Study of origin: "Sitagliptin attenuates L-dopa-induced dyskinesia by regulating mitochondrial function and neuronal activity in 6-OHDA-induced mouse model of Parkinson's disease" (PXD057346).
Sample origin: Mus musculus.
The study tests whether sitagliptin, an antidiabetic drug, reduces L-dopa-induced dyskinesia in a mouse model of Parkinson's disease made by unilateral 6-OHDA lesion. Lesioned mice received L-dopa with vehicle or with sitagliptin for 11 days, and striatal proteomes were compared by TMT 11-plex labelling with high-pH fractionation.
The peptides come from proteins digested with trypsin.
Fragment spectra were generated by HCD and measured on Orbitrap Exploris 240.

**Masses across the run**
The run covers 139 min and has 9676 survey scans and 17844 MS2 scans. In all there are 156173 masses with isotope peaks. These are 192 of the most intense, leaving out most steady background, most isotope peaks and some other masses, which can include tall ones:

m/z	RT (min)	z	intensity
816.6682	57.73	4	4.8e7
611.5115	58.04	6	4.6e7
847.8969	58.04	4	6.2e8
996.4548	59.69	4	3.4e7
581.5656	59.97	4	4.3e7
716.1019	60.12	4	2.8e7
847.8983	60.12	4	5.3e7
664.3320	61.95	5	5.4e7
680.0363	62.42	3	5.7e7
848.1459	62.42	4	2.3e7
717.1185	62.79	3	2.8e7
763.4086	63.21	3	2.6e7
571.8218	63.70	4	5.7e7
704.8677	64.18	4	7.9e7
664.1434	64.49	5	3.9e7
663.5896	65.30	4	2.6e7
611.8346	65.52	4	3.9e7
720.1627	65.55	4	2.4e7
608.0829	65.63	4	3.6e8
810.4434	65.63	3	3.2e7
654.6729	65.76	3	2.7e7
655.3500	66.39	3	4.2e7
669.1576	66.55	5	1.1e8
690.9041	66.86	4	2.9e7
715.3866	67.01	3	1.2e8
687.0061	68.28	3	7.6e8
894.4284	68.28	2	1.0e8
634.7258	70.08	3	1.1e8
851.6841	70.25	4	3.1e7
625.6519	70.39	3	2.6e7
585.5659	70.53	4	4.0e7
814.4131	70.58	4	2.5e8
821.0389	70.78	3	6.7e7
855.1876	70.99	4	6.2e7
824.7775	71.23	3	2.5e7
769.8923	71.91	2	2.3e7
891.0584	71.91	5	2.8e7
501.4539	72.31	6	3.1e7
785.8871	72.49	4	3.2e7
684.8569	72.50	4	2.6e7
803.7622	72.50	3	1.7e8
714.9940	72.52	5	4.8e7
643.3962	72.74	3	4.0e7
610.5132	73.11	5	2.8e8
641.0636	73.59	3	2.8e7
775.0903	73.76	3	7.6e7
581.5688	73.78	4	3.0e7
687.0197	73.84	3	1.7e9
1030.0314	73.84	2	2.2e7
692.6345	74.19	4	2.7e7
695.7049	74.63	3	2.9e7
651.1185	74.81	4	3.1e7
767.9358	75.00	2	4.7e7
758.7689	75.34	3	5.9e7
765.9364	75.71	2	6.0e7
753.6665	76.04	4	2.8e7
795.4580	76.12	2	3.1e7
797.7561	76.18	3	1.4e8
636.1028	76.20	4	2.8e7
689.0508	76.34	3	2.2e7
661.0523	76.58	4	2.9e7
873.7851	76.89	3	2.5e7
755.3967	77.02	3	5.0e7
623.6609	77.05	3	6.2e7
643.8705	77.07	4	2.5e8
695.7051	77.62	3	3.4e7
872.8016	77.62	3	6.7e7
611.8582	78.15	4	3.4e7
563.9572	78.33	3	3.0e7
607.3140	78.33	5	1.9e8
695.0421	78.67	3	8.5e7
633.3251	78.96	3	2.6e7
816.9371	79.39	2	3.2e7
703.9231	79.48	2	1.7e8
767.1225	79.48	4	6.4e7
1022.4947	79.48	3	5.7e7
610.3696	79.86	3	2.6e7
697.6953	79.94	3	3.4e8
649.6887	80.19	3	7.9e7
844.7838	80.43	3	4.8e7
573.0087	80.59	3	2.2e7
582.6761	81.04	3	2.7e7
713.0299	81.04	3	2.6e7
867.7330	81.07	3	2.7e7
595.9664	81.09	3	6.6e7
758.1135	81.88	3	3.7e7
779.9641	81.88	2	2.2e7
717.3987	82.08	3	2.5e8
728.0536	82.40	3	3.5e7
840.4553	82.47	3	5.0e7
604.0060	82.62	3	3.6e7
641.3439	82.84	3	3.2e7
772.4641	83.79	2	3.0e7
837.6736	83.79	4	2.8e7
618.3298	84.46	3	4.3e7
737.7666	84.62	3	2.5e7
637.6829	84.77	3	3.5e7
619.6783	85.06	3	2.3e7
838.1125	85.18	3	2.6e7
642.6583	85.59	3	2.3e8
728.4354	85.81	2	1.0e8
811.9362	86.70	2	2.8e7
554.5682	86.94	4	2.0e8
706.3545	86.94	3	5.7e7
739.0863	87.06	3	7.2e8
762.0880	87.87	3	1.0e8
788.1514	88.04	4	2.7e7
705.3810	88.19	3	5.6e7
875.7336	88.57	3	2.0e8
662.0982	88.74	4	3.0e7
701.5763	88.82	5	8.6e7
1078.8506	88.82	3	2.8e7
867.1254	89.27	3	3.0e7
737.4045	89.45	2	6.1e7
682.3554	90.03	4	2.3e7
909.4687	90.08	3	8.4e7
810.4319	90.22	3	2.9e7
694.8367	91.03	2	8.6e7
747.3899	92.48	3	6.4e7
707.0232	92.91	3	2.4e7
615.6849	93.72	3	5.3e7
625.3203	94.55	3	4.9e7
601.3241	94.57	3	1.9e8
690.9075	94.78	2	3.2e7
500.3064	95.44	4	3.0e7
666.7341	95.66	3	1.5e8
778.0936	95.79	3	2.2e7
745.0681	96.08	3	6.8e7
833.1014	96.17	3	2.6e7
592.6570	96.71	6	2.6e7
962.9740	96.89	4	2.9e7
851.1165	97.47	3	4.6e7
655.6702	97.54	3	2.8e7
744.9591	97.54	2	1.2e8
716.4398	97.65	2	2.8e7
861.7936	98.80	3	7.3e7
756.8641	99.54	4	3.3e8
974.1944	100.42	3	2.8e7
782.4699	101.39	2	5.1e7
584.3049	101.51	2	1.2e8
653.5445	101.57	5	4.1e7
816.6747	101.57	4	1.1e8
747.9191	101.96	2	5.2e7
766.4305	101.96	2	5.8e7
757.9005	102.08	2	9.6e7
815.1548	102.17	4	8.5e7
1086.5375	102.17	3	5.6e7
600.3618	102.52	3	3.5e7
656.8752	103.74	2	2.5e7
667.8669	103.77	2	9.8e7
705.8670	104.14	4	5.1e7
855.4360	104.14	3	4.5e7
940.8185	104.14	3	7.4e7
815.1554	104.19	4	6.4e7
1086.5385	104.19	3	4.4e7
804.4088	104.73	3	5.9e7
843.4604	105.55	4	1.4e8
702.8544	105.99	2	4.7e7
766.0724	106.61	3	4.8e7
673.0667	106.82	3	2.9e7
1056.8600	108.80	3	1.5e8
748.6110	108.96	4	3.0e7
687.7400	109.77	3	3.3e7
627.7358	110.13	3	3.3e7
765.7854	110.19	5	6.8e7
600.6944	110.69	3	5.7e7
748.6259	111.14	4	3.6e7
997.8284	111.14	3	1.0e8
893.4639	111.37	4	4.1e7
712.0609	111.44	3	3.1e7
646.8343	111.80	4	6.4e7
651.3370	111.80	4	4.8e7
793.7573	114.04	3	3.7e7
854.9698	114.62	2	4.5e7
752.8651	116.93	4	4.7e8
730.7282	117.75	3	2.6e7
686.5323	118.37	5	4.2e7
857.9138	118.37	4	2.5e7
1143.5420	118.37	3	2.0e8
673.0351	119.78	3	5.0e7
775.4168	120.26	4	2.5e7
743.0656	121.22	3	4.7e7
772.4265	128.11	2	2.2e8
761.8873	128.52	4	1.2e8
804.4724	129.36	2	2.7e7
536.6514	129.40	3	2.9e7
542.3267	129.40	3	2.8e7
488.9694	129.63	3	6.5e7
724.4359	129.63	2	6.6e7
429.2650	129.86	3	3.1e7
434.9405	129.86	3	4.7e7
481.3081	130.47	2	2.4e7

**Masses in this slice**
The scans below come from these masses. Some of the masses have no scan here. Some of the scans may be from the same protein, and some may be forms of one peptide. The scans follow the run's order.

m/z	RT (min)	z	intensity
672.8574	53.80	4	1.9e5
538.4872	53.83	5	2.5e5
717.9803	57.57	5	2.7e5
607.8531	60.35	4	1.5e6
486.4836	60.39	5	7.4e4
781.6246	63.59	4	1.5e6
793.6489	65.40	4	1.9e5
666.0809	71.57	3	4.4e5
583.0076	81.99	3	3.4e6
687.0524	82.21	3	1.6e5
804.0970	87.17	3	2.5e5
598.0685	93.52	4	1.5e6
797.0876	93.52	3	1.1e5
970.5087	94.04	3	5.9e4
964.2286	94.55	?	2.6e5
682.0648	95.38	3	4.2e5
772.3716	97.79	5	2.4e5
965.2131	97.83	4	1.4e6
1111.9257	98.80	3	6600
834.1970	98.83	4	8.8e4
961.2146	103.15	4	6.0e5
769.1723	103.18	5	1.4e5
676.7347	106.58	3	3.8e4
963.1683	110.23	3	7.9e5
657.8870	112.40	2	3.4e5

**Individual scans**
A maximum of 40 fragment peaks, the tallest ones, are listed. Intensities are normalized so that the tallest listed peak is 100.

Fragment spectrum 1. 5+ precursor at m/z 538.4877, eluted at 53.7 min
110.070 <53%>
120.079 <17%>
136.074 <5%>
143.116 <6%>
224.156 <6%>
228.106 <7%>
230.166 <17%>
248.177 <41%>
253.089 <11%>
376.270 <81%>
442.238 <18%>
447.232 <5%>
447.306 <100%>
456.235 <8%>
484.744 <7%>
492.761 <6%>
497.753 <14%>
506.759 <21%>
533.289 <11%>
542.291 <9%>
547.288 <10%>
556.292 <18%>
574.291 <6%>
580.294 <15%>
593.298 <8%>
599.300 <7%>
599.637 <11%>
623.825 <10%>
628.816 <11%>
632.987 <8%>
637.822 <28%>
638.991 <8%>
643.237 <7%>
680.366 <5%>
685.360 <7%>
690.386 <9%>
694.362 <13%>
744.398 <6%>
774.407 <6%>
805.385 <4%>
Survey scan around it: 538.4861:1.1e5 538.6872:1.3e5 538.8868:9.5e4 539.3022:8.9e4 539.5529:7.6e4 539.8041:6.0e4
Peptide: [TMT6plex]-TGISEGHTVYIVHDGFEGLAK[TMT6plex]
How sure: 99%
Other contenders: n/a
From: ATP-dependent 6-phosphofructokinase, liver type (Pfkl, P12382)
Annotated peaks: 447.306 y2; 376.270 y1; 110.070 imm H; 637.822 b10^2; 506.759 b8^2; 556.292 b9^2; 120.079 imm F; 230.166 whole tag; 580.294 b14^3; 497.753 b8-H2O^2; 694.362 b11^2; 628.816 b10-H2O^2; 533.289 y8^2; 253.089 internal-HD; 599.637 b15^3+i; 547.288 b9-H2O^2; 456.235 b7^2; 593.298 y9-NH3^2; 599.300 b15^3; 685.360 b11-H2O^2; 224.156 y2^2; 774.407 b6; 136.074 imm Y; 447.232 b7-H2O^2

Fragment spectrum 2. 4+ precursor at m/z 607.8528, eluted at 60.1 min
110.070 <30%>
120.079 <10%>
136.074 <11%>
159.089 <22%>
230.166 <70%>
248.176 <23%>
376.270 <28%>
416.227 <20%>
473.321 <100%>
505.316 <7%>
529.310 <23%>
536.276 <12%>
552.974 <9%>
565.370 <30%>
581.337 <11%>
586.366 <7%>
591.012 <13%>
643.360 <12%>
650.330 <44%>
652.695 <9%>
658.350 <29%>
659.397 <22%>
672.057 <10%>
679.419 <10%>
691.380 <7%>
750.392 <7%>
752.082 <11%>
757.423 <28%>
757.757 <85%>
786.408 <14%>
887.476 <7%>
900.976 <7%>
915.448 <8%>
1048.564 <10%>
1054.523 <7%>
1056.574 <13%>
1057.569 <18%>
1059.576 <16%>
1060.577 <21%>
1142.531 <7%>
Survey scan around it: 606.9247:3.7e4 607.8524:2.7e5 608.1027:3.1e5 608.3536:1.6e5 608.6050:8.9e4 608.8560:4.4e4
Peptide: [TMT6plex]-GEIEQERIDK[TMT6plex]IWPK[TMT6plex]
How sure: 99%
Other contenders: n/a
From: Plasma membrane calcium-transporting ATPase 2 (Atp2b2, Q9R0K7) (or a close relative)
Annotated peaks: 473.321 y2; 230.166 whole tag; 650.330 b9^2; 565.370 y5^2; 658.350 b4; 376.270 y1; 529.310 b3; 159.089 imm W; 659.397 y3; 416.227 b2; 786.408 b5; 591.012 y10^3; 536.276 b7^2; 679.419 y7^2; 652.695 b12^3; 552.974 b10^3; 915.448 b6; 505.316 y8^3; 586.366 internal-IDK[TMT6plex]; 1054.523 b7-NH3

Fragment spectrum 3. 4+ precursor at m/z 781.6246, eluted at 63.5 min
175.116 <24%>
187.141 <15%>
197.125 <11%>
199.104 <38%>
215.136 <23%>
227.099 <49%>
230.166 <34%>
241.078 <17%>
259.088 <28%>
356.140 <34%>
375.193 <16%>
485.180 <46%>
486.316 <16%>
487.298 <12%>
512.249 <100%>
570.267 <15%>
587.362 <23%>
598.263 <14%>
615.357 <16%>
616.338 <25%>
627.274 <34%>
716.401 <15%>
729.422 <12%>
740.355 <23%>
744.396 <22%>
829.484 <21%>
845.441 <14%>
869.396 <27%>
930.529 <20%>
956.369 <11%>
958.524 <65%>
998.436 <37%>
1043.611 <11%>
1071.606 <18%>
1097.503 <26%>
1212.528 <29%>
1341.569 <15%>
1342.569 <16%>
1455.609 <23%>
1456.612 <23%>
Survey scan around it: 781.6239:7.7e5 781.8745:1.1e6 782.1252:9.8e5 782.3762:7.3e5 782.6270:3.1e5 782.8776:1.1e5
Peptide: LTQK[TMT6plex]EEIPEEELNEDVEEIDHAER
How sure: 99%
Other contenders: n/a
From: Plasma membrane calcium-transporting ATPase 2 (Atp2b2, Q9R0K7)
Annotated peaks: 512.249 y4; 958.524 b6; 227.099 internal-PE; 485.180 internal-PEEE; 199.104 internal-PE-CO; 998.436 y8; 230.166 whole tag; 356.140 internal-PEE; 627.274 y5; 1212.528 y10; 259.088 internal-EE; 869.396 y7; 1097.503 y9; 616.338 internal-K[TMT6plex]EE; 175.116 y1; 740.355 y6; 587.362 internal-TQK[TMT6plex]; 1456.612 y12+i; 1455.609 y12; 215.136 b2; 744.396 internal-QK[TMT6plex]EE; 829.484 b5; 930.529 a6; 1071.606 b7; 241.078 internal-EE-H2O; 486.316 internal-QK[TMT6plex]; 615.357 internal-QK[TMT6plex]E; 1342.569 y11+i; 375.193 y3; 716.401 internal-TQK[TMT6plex]E; 187.141 a2; 1341.569 y11; 598.263 internal-PEEEL; 729.422 internal-K[TMT6plex]EEI; 487.298 internal-K[TMT6plex]E; 1043.611 a7; 197.125 b2-H2O

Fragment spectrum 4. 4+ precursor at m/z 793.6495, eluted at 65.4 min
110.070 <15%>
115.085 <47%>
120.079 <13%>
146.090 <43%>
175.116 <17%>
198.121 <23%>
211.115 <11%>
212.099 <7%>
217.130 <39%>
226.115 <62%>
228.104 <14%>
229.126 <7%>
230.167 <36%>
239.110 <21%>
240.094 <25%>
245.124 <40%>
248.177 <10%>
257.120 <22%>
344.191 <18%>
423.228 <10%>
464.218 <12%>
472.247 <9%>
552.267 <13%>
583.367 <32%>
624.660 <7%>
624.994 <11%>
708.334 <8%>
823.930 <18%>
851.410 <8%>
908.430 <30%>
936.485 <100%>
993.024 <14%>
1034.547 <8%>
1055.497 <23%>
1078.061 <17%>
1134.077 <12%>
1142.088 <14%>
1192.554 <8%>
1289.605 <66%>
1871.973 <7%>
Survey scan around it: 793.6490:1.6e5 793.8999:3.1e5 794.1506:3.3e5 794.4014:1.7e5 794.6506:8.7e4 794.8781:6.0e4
Peptide: QQPQPFVQSM[Oxidation]LPQK[TMT6plex]PHFGAVEETFR
How sure: 99%
Other contenders: n/a
From: Hydroxysteroid dehydrogenase-like protein 2 (Hsdl2, Q2TPA8)
Annotated peaks: 936.485 y14^2; 1289.605 y11; 226.115 internal-QP; 245.124 internal-PF; 217.130 internal-PF-CO; 230.167 whole tag; 583.367 internal-PQK[TMT6plex]; 908.430 y8; 240.094 b2-NH3; 1055.497 y9; 198.121 internal-QP-CO; 257.120 b2; 239.110 b2-H2O; 344.191 internal-PFV; 823.930 y12^2; 175.116 y1; 110.070 imm H; 993.024 y15^2; 120.079 imm F; 552.267 y4; 464.218 b4-H2O; 624.994 y14^3+i; 423.228 y3; 472.247 internal-QPFV; 1192.554 y10; 708.334 b6-H2O; 851.410 y7; 624.660 y14^3; 229.126 a2; 1871.973 y14

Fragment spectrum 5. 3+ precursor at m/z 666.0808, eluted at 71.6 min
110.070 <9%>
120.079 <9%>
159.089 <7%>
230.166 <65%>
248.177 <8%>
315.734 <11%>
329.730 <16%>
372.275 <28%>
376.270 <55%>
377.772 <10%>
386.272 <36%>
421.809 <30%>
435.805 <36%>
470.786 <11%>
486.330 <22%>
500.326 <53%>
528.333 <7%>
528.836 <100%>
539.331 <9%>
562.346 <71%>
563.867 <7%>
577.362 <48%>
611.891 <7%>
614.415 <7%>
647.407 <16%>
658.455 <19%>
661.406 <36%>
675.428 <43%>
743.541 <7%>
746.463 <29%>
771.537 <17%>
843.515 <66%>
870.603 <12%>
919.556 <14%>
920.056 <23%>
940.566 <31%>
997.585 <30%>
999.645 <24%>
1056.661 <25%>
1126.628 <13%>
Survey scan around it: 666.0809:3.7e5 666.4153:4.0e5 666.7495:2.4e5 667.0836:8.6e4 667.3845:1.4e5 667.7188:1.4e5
Peptide: [TMT6plex]-AK[TMT6plex]LVEGPPALWK[TMT6plex]
How sure: 99%
Other contenders: n/a
From: D-ribitol-5-phosphate cytidylyltransferase (Crppa, Q5RJG7)
Annotated peaks: 528.836 b6^2; 562.346 y2; 843.515 y5; 230.166 whole tag; 376.270 y1; 500.326 b5^2; 577.362 b7^2; 675.428 y3; 435.805 b4^2; 661.406 b9^2; 386.272 b3^2; 940.566 y6; 997.585 y7; 746.463 y4; 1056.661 b6; 999.645 b5; 658.455 b2; 771.537 b3; 329.730 b2^2; 1126.628 y8; 870.603 b4; 470.786 y6^2; 159.089 imm W; 743.541 a3

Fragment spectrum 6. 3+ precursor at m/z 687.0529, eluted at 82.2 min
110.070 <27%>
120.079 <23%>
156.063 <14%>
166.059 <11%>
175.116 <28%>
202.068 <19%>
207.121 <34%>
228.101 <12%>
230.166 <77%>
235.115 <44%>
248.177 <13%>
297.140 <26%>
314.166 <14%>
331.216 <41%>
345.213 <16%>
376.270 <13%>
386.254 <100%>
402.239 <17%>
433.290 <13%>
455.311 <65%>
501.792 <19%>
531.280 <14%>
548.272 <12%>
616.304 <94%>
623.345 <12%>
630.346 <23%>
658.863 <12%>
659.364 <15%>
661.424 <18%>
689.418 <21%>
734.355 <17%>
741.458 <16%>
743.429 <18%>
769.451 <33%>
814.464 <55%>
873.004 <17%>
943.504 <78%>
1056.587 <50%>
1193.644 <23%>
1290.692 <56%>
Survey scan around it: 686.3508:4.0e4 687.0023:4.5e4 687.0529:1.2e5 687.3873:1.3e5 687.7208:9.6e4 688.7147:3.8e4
Peptide: [TMT6plex]-TLPK[Succinyl]PHLEAIVENLR
How sure: 85%
Other contenders: n/a
From: ATP-dependent 6-phosphofructokinase, liver type (Pfkl, P12382)
Annotated peaks: 943.504 y8; 230.166 whole tag; 1290.692 y11; 814.464 y7; 1056.587 y9; 235.115 internal-PH; 331.216 b1; 207.121 internal-PH-CO; 769.451 b4; 175.116 y1; 110.070 imm H; 630.346 y5; 1193.644 y10; 743.429 y6; 402.239 y3; 741.458 a4; 659.364 b9^2+i; 531.280 y4; 314.166 internal-LEA; 548.272 internal-PHLEA; 658.863 b9^2; 623.345 b8^2

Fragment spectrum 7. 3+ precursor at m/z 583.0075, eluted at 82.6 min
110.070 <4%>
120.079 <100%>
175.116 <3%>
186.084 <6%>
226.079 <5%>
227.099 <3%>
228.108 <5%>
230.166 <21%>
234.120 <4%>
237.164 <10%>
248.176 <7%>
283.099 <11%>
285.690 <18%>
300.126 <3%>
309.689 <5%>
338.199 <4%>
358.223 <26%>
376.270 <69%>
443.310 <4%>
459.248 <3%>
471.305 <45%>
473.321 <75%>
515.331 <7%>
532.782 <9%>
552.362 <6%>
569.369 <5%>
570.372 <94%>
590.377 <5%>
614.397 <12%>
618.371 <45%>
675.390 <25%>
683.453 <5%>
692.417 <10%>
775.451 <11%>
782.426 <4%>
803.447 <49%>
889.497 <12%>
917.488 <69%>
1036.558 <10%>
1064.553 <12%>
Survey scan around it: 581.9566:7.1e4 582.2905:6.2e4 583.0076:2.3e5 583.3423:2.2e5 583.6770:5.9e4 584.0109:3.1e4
Peptide: [TMT6plex]-QIFGQNFIPPK[TMT6plex]
How sure: 99%
Other contenders: n/a
From: Plasma membrane calcium-transporting ATPase 2 (Atp2b2, Q9R0K7)
Annotated peaks: 120.079 imm F; 570.372 y3; 473.321 y2; 376.270 y1; 917.488 b6; 803.447 b5; 471.305 b2; 618.371 b3; 358.223 b1; 675.390 b4; 230.166 whole tag; 285.690 y3^2; 1064.553 b7; 889.497 a6; 775.451 a5; 1036.558 a7; 237.164 y2^2; 186.084 internal-GQ; 552.362 y3-H2O; 683.453 y4; 590.377 a3; 443.310 a2; 300.126 internal-GQN

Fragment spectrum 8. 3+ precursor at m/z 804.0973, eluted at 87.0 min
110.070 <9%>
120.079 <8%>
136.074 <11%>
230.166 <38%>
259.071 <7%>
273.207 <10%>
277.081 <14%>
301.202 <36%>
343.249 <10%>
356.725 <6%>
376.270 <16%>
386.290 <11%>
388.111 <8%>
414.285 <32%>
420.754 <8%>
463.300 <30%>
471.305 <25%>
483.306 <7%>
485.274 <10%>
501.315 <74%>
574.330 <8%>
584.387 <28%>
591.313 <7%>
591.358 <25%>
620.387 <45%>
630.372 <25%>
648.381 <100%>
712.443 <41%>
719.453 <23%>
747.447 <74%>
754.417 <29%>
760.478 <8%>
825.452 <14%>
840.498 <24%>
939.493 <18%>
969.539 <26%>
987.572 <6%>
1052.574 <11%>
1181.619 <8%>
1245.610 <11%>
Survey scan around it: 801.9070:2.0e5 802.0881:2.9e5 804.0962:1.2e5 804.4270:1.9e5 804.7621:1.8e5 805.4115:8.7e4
Peptide: [TMT6plex]-LQLQQEM[Oxidation]ELLNAYQSK[TMT6plex]
How sure: 99%
Other contenders: n/a
From: Serine/threonine-protein kinase TAO3 (Taok3, Q8BYC6)
Annotated peaks: 712.443 b4; 230.166 whole tag; 463.300 y2; 754.417 y4; 584.387 b3; 969.539 b6; 591.358 y3; 471.305 b2; 840.498 b5; 939.493 y6; 376.270 y1; 825.452 y5; 136.074 imm Y; 1052.574 y7; 1245.610 b8; 343.249 b1; 574.330 y3-NH3; 1181.619 b8-CH4SO

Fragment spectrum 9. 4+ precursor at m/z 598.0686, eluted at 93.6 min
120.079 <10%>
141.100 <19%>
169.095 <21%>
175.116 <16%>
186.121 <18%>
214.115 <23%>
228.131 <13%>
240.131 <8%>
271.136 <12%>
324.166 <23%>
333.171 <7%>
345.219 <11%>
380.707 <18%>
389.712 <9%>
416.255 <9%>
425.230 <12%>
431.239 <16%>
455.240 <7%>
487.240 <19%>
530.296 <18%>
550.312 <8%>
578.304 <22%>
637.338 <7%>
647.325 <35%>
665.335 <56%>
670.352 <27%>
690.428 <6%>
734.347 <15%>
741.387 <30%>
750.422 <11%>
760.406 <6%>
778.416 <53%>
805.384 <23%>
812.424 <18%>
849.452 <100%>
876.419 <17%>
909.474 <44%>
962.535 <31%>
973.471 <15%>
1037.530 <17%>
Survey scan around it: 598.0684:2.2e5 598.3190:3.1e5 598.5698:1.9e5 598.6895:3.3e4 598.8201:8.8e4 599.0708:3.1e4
Peptide: [TMT6plex]-SNFSLAILNVGAPAAGM[Oxidation]NAAVR
How sure: 99%
Other contenders: n/a
From: ATP-dependent 6-phosphofructokinase, liver type (Pfkl, P12382)
Annotated peaks: 849.452 b6; 665.335 b4; 778.416 b5; 909.474 y10-CH4SO; 647.325 b4-H2O; 962.535 b7; 741.387 y8-CH4SO; 670.352 y7-CH4SO; 805.384 y8; 214.115 internal-NV; 578.304 b3; 169.095 internal-AP; 487.240 y10^2; 141.100 internal-AP-CO; 186.121 internal-NV-CO; 530.296 y5; 812.424 y9-CH4SO; 876.419 y9; 1037.530 y12-CH4SO; 431.239 b2; 175.116 y1; 734.347 y7; 973.471 y10; 228.131 internal-LN; 271.136 internal-NVG; 345.219 y3; 750.422 a5; 120.079 imm F; 416.255 y4; 240.131 internal-APA; 550.312 a3; 637.338 a4; 455.240 y10-CH4SO^2; 760.406 b5-H2O

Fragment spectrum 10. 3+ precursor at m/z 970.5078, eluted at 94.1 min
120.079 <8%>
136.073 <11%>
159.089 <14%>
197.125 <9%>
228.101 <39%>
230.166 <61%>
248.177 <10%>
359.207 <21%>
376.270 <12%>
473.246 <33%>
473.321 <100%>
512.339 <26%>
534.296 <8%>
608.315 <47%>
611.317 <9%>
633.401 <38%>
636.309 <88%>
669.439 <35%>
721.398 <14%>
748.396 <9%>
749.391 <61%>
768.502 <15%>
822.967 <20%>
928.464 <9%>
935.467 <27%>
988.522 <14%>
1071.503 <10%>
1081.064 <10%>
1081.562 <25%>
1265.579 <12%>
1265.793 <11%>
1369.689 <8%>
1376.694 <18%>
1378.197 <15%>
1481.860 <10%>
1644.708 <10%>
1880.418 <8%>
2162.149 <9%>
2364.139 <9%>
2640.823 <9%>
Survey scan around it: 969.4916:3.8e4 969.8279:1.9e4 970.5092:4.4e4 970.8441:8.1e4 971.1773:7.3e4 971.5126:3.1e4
Peptide: [TMT6plex]-ENYIWSQDYTDLEVRVPVPK[TMT6plex]
How sure: 99%
Other contenders: n/a
From: NudC domain-containing protein 3 (Nudcd3, Q8R1N4)
Annotated peaks: 473.321 y2; 636.309 b3; 230.166 whole tag; 749.391 b4; 608.315 a3; 633.401 y9^2; 669.439 y4; 473.246 b2; 935.467 b5; 512.339 y7^2; 359.207 b1; 822.967 y12^2; 768.502 y5; 159.089 imm W; 721.398 a4; 1265.579 b8; 376.270 y1; 1265.793 y9; 136.073 imm Y; 1481.860 y11; 1071.503 b15^2; 1081.064 y16^2; 1644.708 b11; 197.125 internal-VP

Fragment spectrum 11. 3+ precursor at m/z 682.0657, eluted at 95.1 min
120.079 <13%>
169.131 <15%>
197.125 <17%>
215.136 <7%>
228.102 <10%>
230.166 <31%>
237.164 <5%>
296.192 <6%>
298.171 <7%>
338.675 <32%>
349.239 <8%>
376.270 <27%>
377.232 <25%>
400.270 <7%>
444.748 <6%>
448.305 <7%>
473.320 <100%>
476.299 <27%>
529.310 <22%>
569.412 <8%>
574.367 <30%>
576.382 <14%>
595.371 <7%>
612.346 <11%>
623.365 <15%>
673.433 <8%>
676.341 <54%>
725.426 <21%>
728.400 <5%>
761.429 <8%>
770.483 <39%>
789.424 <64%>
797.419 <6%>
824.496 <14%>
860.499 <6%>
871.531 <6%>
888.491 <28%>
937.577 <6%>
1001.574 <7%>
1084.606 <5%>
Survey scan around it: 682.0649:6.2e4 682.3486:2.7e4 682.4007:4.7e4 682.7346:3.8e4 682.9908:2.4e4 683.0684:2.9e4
Peptide: [TMT6plex]-GLEM[Oxidation]LVLTATPVTPK[TMT6plex]
How sure: 99%
Other contenders: n/a
From: F-box only protein 41 (Fbxo41, Q6NS60)
Annotated peaks: 473.320 y2; 789.424 b5; 676.341 b4; 770.483 y5; 230.166 whole tag; 574.367 y3; 888.491 b6; 376.270 y1; 377.232 y5-NH3^2; 529.310 b3; 725.426 b5-CH4SO; 197.125 internal-PV; 169.131 internal-PV-CO; 824.496 b6-CH4SO; 612.346 b4-CH4SO; 761.429 a5; 673.433 y4; 400.270 b2; 298.171 internal-TPV; 1001.574 b7; 215.136 internal-LT; 937.577 b7-CH4SO; 860.499 a6; 871.531 y6; 1084.606 b8-H2O; 237.164 y2^2

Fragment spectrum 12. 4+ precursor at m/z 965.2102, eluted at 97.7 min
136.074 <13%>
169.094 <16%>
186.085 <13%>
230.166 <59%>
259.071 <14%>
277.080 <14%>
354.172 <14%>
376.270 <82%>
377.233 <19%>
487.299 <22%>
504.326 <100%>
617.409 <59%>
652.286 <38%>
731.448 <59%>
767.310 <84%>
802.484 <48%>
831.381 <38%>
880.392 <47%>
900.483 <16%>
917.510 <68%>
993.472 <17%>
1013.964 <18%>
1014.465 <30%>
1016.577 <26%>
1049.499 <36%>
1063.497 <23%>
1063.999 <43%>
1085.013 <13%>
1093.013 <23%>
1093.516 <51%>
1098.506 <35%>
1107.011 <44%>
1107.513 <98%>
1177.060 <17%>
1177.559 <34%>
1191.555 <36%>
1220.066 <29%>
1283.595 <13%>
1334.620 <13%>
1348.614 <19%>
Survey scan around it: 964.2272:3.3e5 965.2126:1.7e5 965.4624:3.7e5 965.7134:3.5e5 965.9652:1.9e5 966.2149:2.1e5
Peptide: [TMT6plex]-FC[Carbamidomethyl]DDILDSYFRPGPGGVSPAGQEM[Oxidation]VDANLQK[TMT6plex]
How sure: 99%
Other contenders: n/a
From: Metaxin (Mtx3, D3YTP3)
Annotated peaks: 504.326 y2; 1107.513 b18^2+i; 767.310 b4; 376.270 y1; 917.510 y6; 731.448 y4; 230.166 whole tag; 617.409 y3; 802.484 y5; 880.392 b5; 1107.011 b18^2; 1063.999 b17^2+i; 652.286 b3; 831.381 b11^2; 1098.506 b18-NH3^2; 1014.465 b16^2+i; 1016.577 y7; 1063.497 b17^2; 487.299 y2-NH3; 377.233 b1; 1013.964 b16^2; 993.472 b6; 900.483 y6-NH3; 169.094 internal-PA; 259.071 internal-EM[Oxidation]-H2O; 277.080 internal-EM[Oxidation]; 354.172 internal-PAGQ; 186.085 internal-GQ; 1283.595 b22^2; 136.074 imm Y

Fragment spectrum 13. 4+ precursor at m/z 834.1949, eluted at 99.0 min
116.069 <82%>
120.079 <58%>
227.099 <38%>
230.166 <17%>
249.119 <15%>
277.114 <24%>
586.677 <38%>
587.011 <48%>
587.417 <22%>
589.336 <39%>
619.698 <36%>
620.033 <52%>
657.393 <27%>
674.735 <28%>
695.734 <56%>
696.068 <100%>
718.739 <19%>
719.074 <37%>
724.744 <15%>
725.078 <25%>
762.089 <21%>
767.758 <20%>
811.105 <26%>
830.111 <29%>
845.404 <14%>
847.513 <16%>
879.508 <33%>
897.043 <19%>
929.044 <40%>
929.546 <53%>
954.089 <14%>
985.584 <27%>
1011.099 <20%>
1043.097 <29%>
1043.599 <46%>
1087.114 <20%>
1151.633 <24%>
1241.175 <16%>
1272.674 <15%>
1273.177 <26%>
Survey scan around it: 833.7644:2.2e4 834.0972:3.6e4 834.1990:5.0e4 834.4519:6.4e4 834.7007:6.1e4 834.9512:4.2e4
Peptide: [TMT6plex]-K[TMT6plex]PK[TMT6plex]PM[Oxidation]LETEVLDSEEGGLATIFEP
How sure: 90%
Other contenders: n/a
From: Exportin-5 (Xpo5, Q924C1)
Annotated peaks: 696.068 b12^3+i; 116.069 y1; 120.079 imm F; 695.734 b12^3; 929.546 b10^2+i; 620.033 b10^3+i; 587.011 b9^3+i; 1043.599 b12^2+i; 929.044 b10^2; 227.099 y2-H2O; 586.677 b9^3; 619.698 b10^3; 879.508 b9^2; 1043.097 b12^2; 985.584 b11^2; 657.393 b11^3; 1273.177 b17^2+i; 725.078 b13^3+i; 277.114 internal-FE; 587.417 b1; 767.758 b14^3; 230.166 whole tag; 1272.674 b17^2; 724.744 b13^3; 249.119 internal-FE-CO

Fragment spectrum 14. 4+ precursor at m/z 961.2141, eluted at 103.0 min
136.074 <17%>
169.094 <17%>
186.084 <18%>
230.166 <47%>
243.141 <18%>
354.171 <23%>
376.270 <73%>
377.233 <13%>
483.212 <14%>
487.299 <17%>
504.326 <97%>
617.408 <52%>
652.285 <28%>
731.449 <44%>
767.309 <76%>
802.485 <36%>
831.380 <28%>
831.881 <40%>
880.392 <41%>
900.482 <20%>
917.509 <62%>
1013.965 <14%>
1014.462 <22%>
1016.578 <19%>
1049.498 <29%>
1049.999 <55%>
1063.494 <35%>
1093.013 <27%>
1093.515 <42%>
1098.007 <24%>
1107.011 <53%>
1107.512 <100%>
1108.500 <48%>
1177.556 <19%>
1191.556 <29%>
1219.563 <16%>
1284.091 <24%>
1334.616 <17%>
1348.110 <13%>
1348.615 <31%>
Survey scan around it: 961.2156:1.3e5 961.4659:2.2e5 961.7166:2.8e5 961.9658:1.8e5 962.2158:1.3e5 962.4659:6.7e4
Relative to scan 12, this peptide measures about 15.98 Da lighter. Recurring here: scan 12's b18^2, y1, y2, y3, y4, y5, y6 and y7.
Peptide: [TMT6plex]-FC[Carbamidomethyl]DDILDSYFRPGPGGVSPAGQEMVDANLQK[TMT6plex]
How sure: 99%
Other contenders: n/a
From: Metaxin (Mtx3, D3YTP3)
Annotated peaks: 1107.512 b18^2+i; 504.326 y2; 767.309 b4; 376.270 y1; 917.509 y6; 1107.011 b18^2; 617.408 y3; 1108.500 b7; 230.166 whole tag; 731.449 y4; 880.392 b5; 831.881 b11^2+i; 802.485 y5; 1063.494 b17^2; 1348.615 b23^2+i; 831.380 b11^2; 652.285 b3; 1098.007 b18-H2O^2; 354.171 internal-PAGQ; 1014.462 b16^2+i; 900.482 y6-NH3; 1016.578 y7; 186.084 internal-GQ; 169.094 internal-PA; 487.299 y2-NH3; 136.074 imm Y; 1219.563 b21^2; 1013.965 b16^2; 483.212 internal-PAGQE; 377.233 b1; 1348.110 b23^2

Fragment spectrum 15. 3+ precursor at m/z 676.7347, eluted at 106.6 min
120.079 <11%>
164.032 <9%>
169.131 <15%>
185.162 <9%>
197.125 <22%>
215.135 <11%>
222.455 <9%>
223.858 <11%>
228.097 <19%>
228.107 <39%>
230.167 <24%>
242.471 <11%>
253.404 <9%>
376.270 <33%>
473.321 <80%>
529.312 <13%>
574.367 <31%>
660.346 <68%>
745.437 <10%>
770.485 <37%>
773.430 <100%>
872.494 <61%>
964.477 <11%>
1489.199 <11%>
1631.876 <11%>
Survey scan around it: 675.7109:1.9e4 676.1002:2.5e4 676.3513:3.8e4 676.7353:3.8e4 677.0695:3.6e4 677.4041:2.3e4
Compared with scan 11, this peptide measures about 15.99 Da lighter. Recurring here: scan 11's b3, y1, y2, y3 and y5. Moved by the same mass: that scan's b4 to 660.346, b5 to 773.430, b6 to 872.494.
Peptide: [TMT6plex]-GLEMLVLTATPVTPK[TMT6plex]
How sure: 99%
Other contenders: n/a
From: F-box only protein 41 (Fbxo41, Q6NS60)
Annotated peaks: 773.430 b5; 473.321 y2; 660.346 b4; 872.494 b6; 770.485 y5; 376.270 y1; 574.367 y3; 230.167 whole tag; 197.125 internal-PV; 169.131 internal-PV-CO; 529.312 b3; 215.135 internal-LT; 745.437 a5

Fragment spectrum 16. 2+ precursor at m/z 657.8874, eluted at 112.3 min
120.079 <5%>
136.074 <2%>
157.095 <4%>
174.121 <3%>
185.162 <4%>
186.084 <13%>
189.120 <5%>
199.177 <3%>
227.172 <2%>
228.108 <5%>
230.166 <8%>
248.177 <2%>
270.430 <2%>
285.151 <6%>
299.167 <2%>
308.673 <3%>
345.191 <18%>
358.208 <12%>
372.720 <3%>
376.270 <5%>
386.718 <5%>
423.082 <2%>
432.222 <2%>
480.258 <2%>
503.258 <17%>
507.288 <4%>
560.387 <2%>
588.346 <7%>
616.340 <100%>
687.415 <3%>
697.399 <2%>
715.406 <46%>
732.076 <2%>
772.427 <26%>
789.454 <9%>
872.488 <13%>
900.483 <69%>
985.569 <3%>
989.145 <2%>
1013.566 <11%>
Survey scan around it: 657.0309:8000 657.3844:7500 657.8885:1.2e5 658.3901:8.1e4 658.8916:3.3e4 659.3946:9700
Peptide: [TMT6plex]-N[Deamidated]SALVGQLLVA
How sure: 99%
Other contenders: n/a
From: D-ribitol-5-phosphate cytidylyltransferase (Crppa, Q5RJG7)
Annotated peaks: 616.340 b4; 900.483 b7; 715.406 b5; 772.427 b6; 345.191 b1; 503.258 b3; 872.488 a7; 186.084 internal-GQ; 1013.566 b8; 230.166 whole tag; 588.346 a4; 285.151 internal-VGQ; 189.120 y2; 157.095 internal-VG; 687.415 a5; 985.569 a8; 199.177 internal-LL-CO; 697.399 b5-H2O; 432.222 b2; 227.172 internal-LL; 299.167 internal-GQL

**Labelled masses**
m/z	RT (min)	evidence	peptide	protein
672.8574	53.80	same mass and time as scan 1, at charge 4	[TMT6plex]-TGISEGHTVYIVHDGFEGLAK[TMT6plex]	Pfkl
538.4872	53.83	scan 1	[TMT6plex]-TGISEGHTVYIVHDGFEGLAK[TMT6plex]	Pfkl
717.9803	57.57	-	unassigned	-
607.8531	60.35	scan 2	[TMT6plex]-GEIEQERIDK[TMT6plex]IWPK[TMT6plex]	Atp2b2 (or a close relative)
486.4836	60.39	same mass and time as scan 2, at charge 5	[TMT6plex]-GEIEQERIDK[TMT6plex]IWPK[TMT6plex]	Atp2b2 (or a close relative)
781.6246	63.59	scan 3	LTQK[TMT6plex]EEIPEEELNEDVEEIDHAER	Atp2b2
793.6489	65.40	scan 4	QQPQPFVQSM[Oxidation]LPQK[TMT6plex]PHFGAVEETFR	Hsdl2
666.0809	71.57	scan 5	[TMT6plex]-AK[TMT6plex]LVEGPPALWK[TMT6plex]	Crppa
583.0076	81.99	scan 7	[TMT6plex]-QIFGQNFIPPK[TMT6plex]	Atp2b2
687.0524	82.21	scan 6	[TMT6plex]-TLPK[Succinyl]PHLEAIVENLR	Pfkl
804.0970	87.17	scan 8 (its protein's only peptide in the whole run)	[TMT6plex]-LQLQQEM[Oxidation]ELLNAYQSK[TMT6plex]	Taok3 (rests on one peptide)
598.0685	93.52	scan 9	[TMT6plex]-SNFSLAILNVGAPAAGM[Oxidation]NAAVR	Pfkl
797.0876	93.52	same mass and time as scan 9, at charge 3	[TMT6plex]-SNFSLAILNVGAPAAGM[Oxidation]NAAVR	Pfkl
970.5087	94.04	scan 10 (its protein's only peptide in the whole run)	[TMT6plex]-ENYIWSQDYTDLEVRVPVPK[TMT6plex]	Nudcd3 (rests on one peptide)
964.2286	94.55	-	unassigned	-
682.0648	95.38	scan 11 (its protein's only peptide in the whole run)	[TMT6plex]-GLEM[Oxidation]LVLTATPVTPK[TMT6plex]	Fbxo41 (rests on one peptide)
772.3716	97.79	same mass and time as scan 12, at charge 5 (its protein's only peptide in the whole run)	[TMT6plex]-FC[Carbamidomethyl]DDILDSYFRPGPGGVSPAGQEM[Oxidation]VDANLQK[TMT6plex]	Mtx3 (rests on one peptide)
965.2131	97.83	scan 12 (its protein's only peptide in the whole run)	[TMT6plex]-FC[Carbamidomethyl]DDILDSYFRPGPGGVSPAGQEM[Oxidation]VDANLQK[TMT6plex]	Mtx3 (rests on one peptide)
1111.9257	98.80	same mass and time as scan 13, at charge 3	[TMT6plex]-K[TMT6plex]PK[TMT6plex]PM[Oxidation]LETEVLDSEEGGLATIFEP	Xpo5
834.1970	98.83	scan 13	[TMT6plex]-K[TMT6plex]PK[TMT6plex]PM[Oxidation]LETEVLDSEEGGLATIFEP	Xpo5
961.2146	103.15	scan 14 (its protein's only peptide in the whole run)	[TMT6plex]-FC[Carbamidomethyl]DDILDSYFRPGPGGVSPAGQEMVDANLQK[TMT6plex]	Mtx3 (rests on one peptide)
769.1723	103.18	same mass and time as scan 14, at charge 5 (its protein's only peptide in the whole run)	[TMT6plex]-FC[Carbamidomethyl]DDILDSYFRPGPGGVSPAGQEMVDANLQK[TMT6plex]	Mtx3 (rests on one peptide)
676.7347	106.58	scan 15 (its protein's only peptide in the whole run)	[TMT6plex]-GLEMLVLTATPVTPK[TMT6plex]	Fbxo41 (rests on one peptide)
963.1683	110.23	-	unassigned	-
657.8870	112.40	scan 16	[TMT6plex]-N[Deamidated]SALVGQLLVA	Crppa

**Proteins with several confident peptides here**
- Scans 1, 6 and 9: 3 peptides of ATP-dependent 6-phosphofructokinase, liver type (Pfkl, P12382). These scans cover residues 398-419, 424-444 and 471-485 of its 780 residues.
- Scans 2, 3 and 7: 3 peptides of Plasma membrane calcium-transporting ATPase 2 (Atp2b2, Q9R0K7). These scans cover residues 80-90, 726-739 and 1053-1076 of its 1198 residues. 1 of the peptides could also come from a close relative.
- Scans 5 and 16: 2 peptides of D-ribitol-5-phosphate cytidylyltransferase (Crppa, Q5RJG7). These scans cover residues 250-261 and 437-447 of its 447 residues.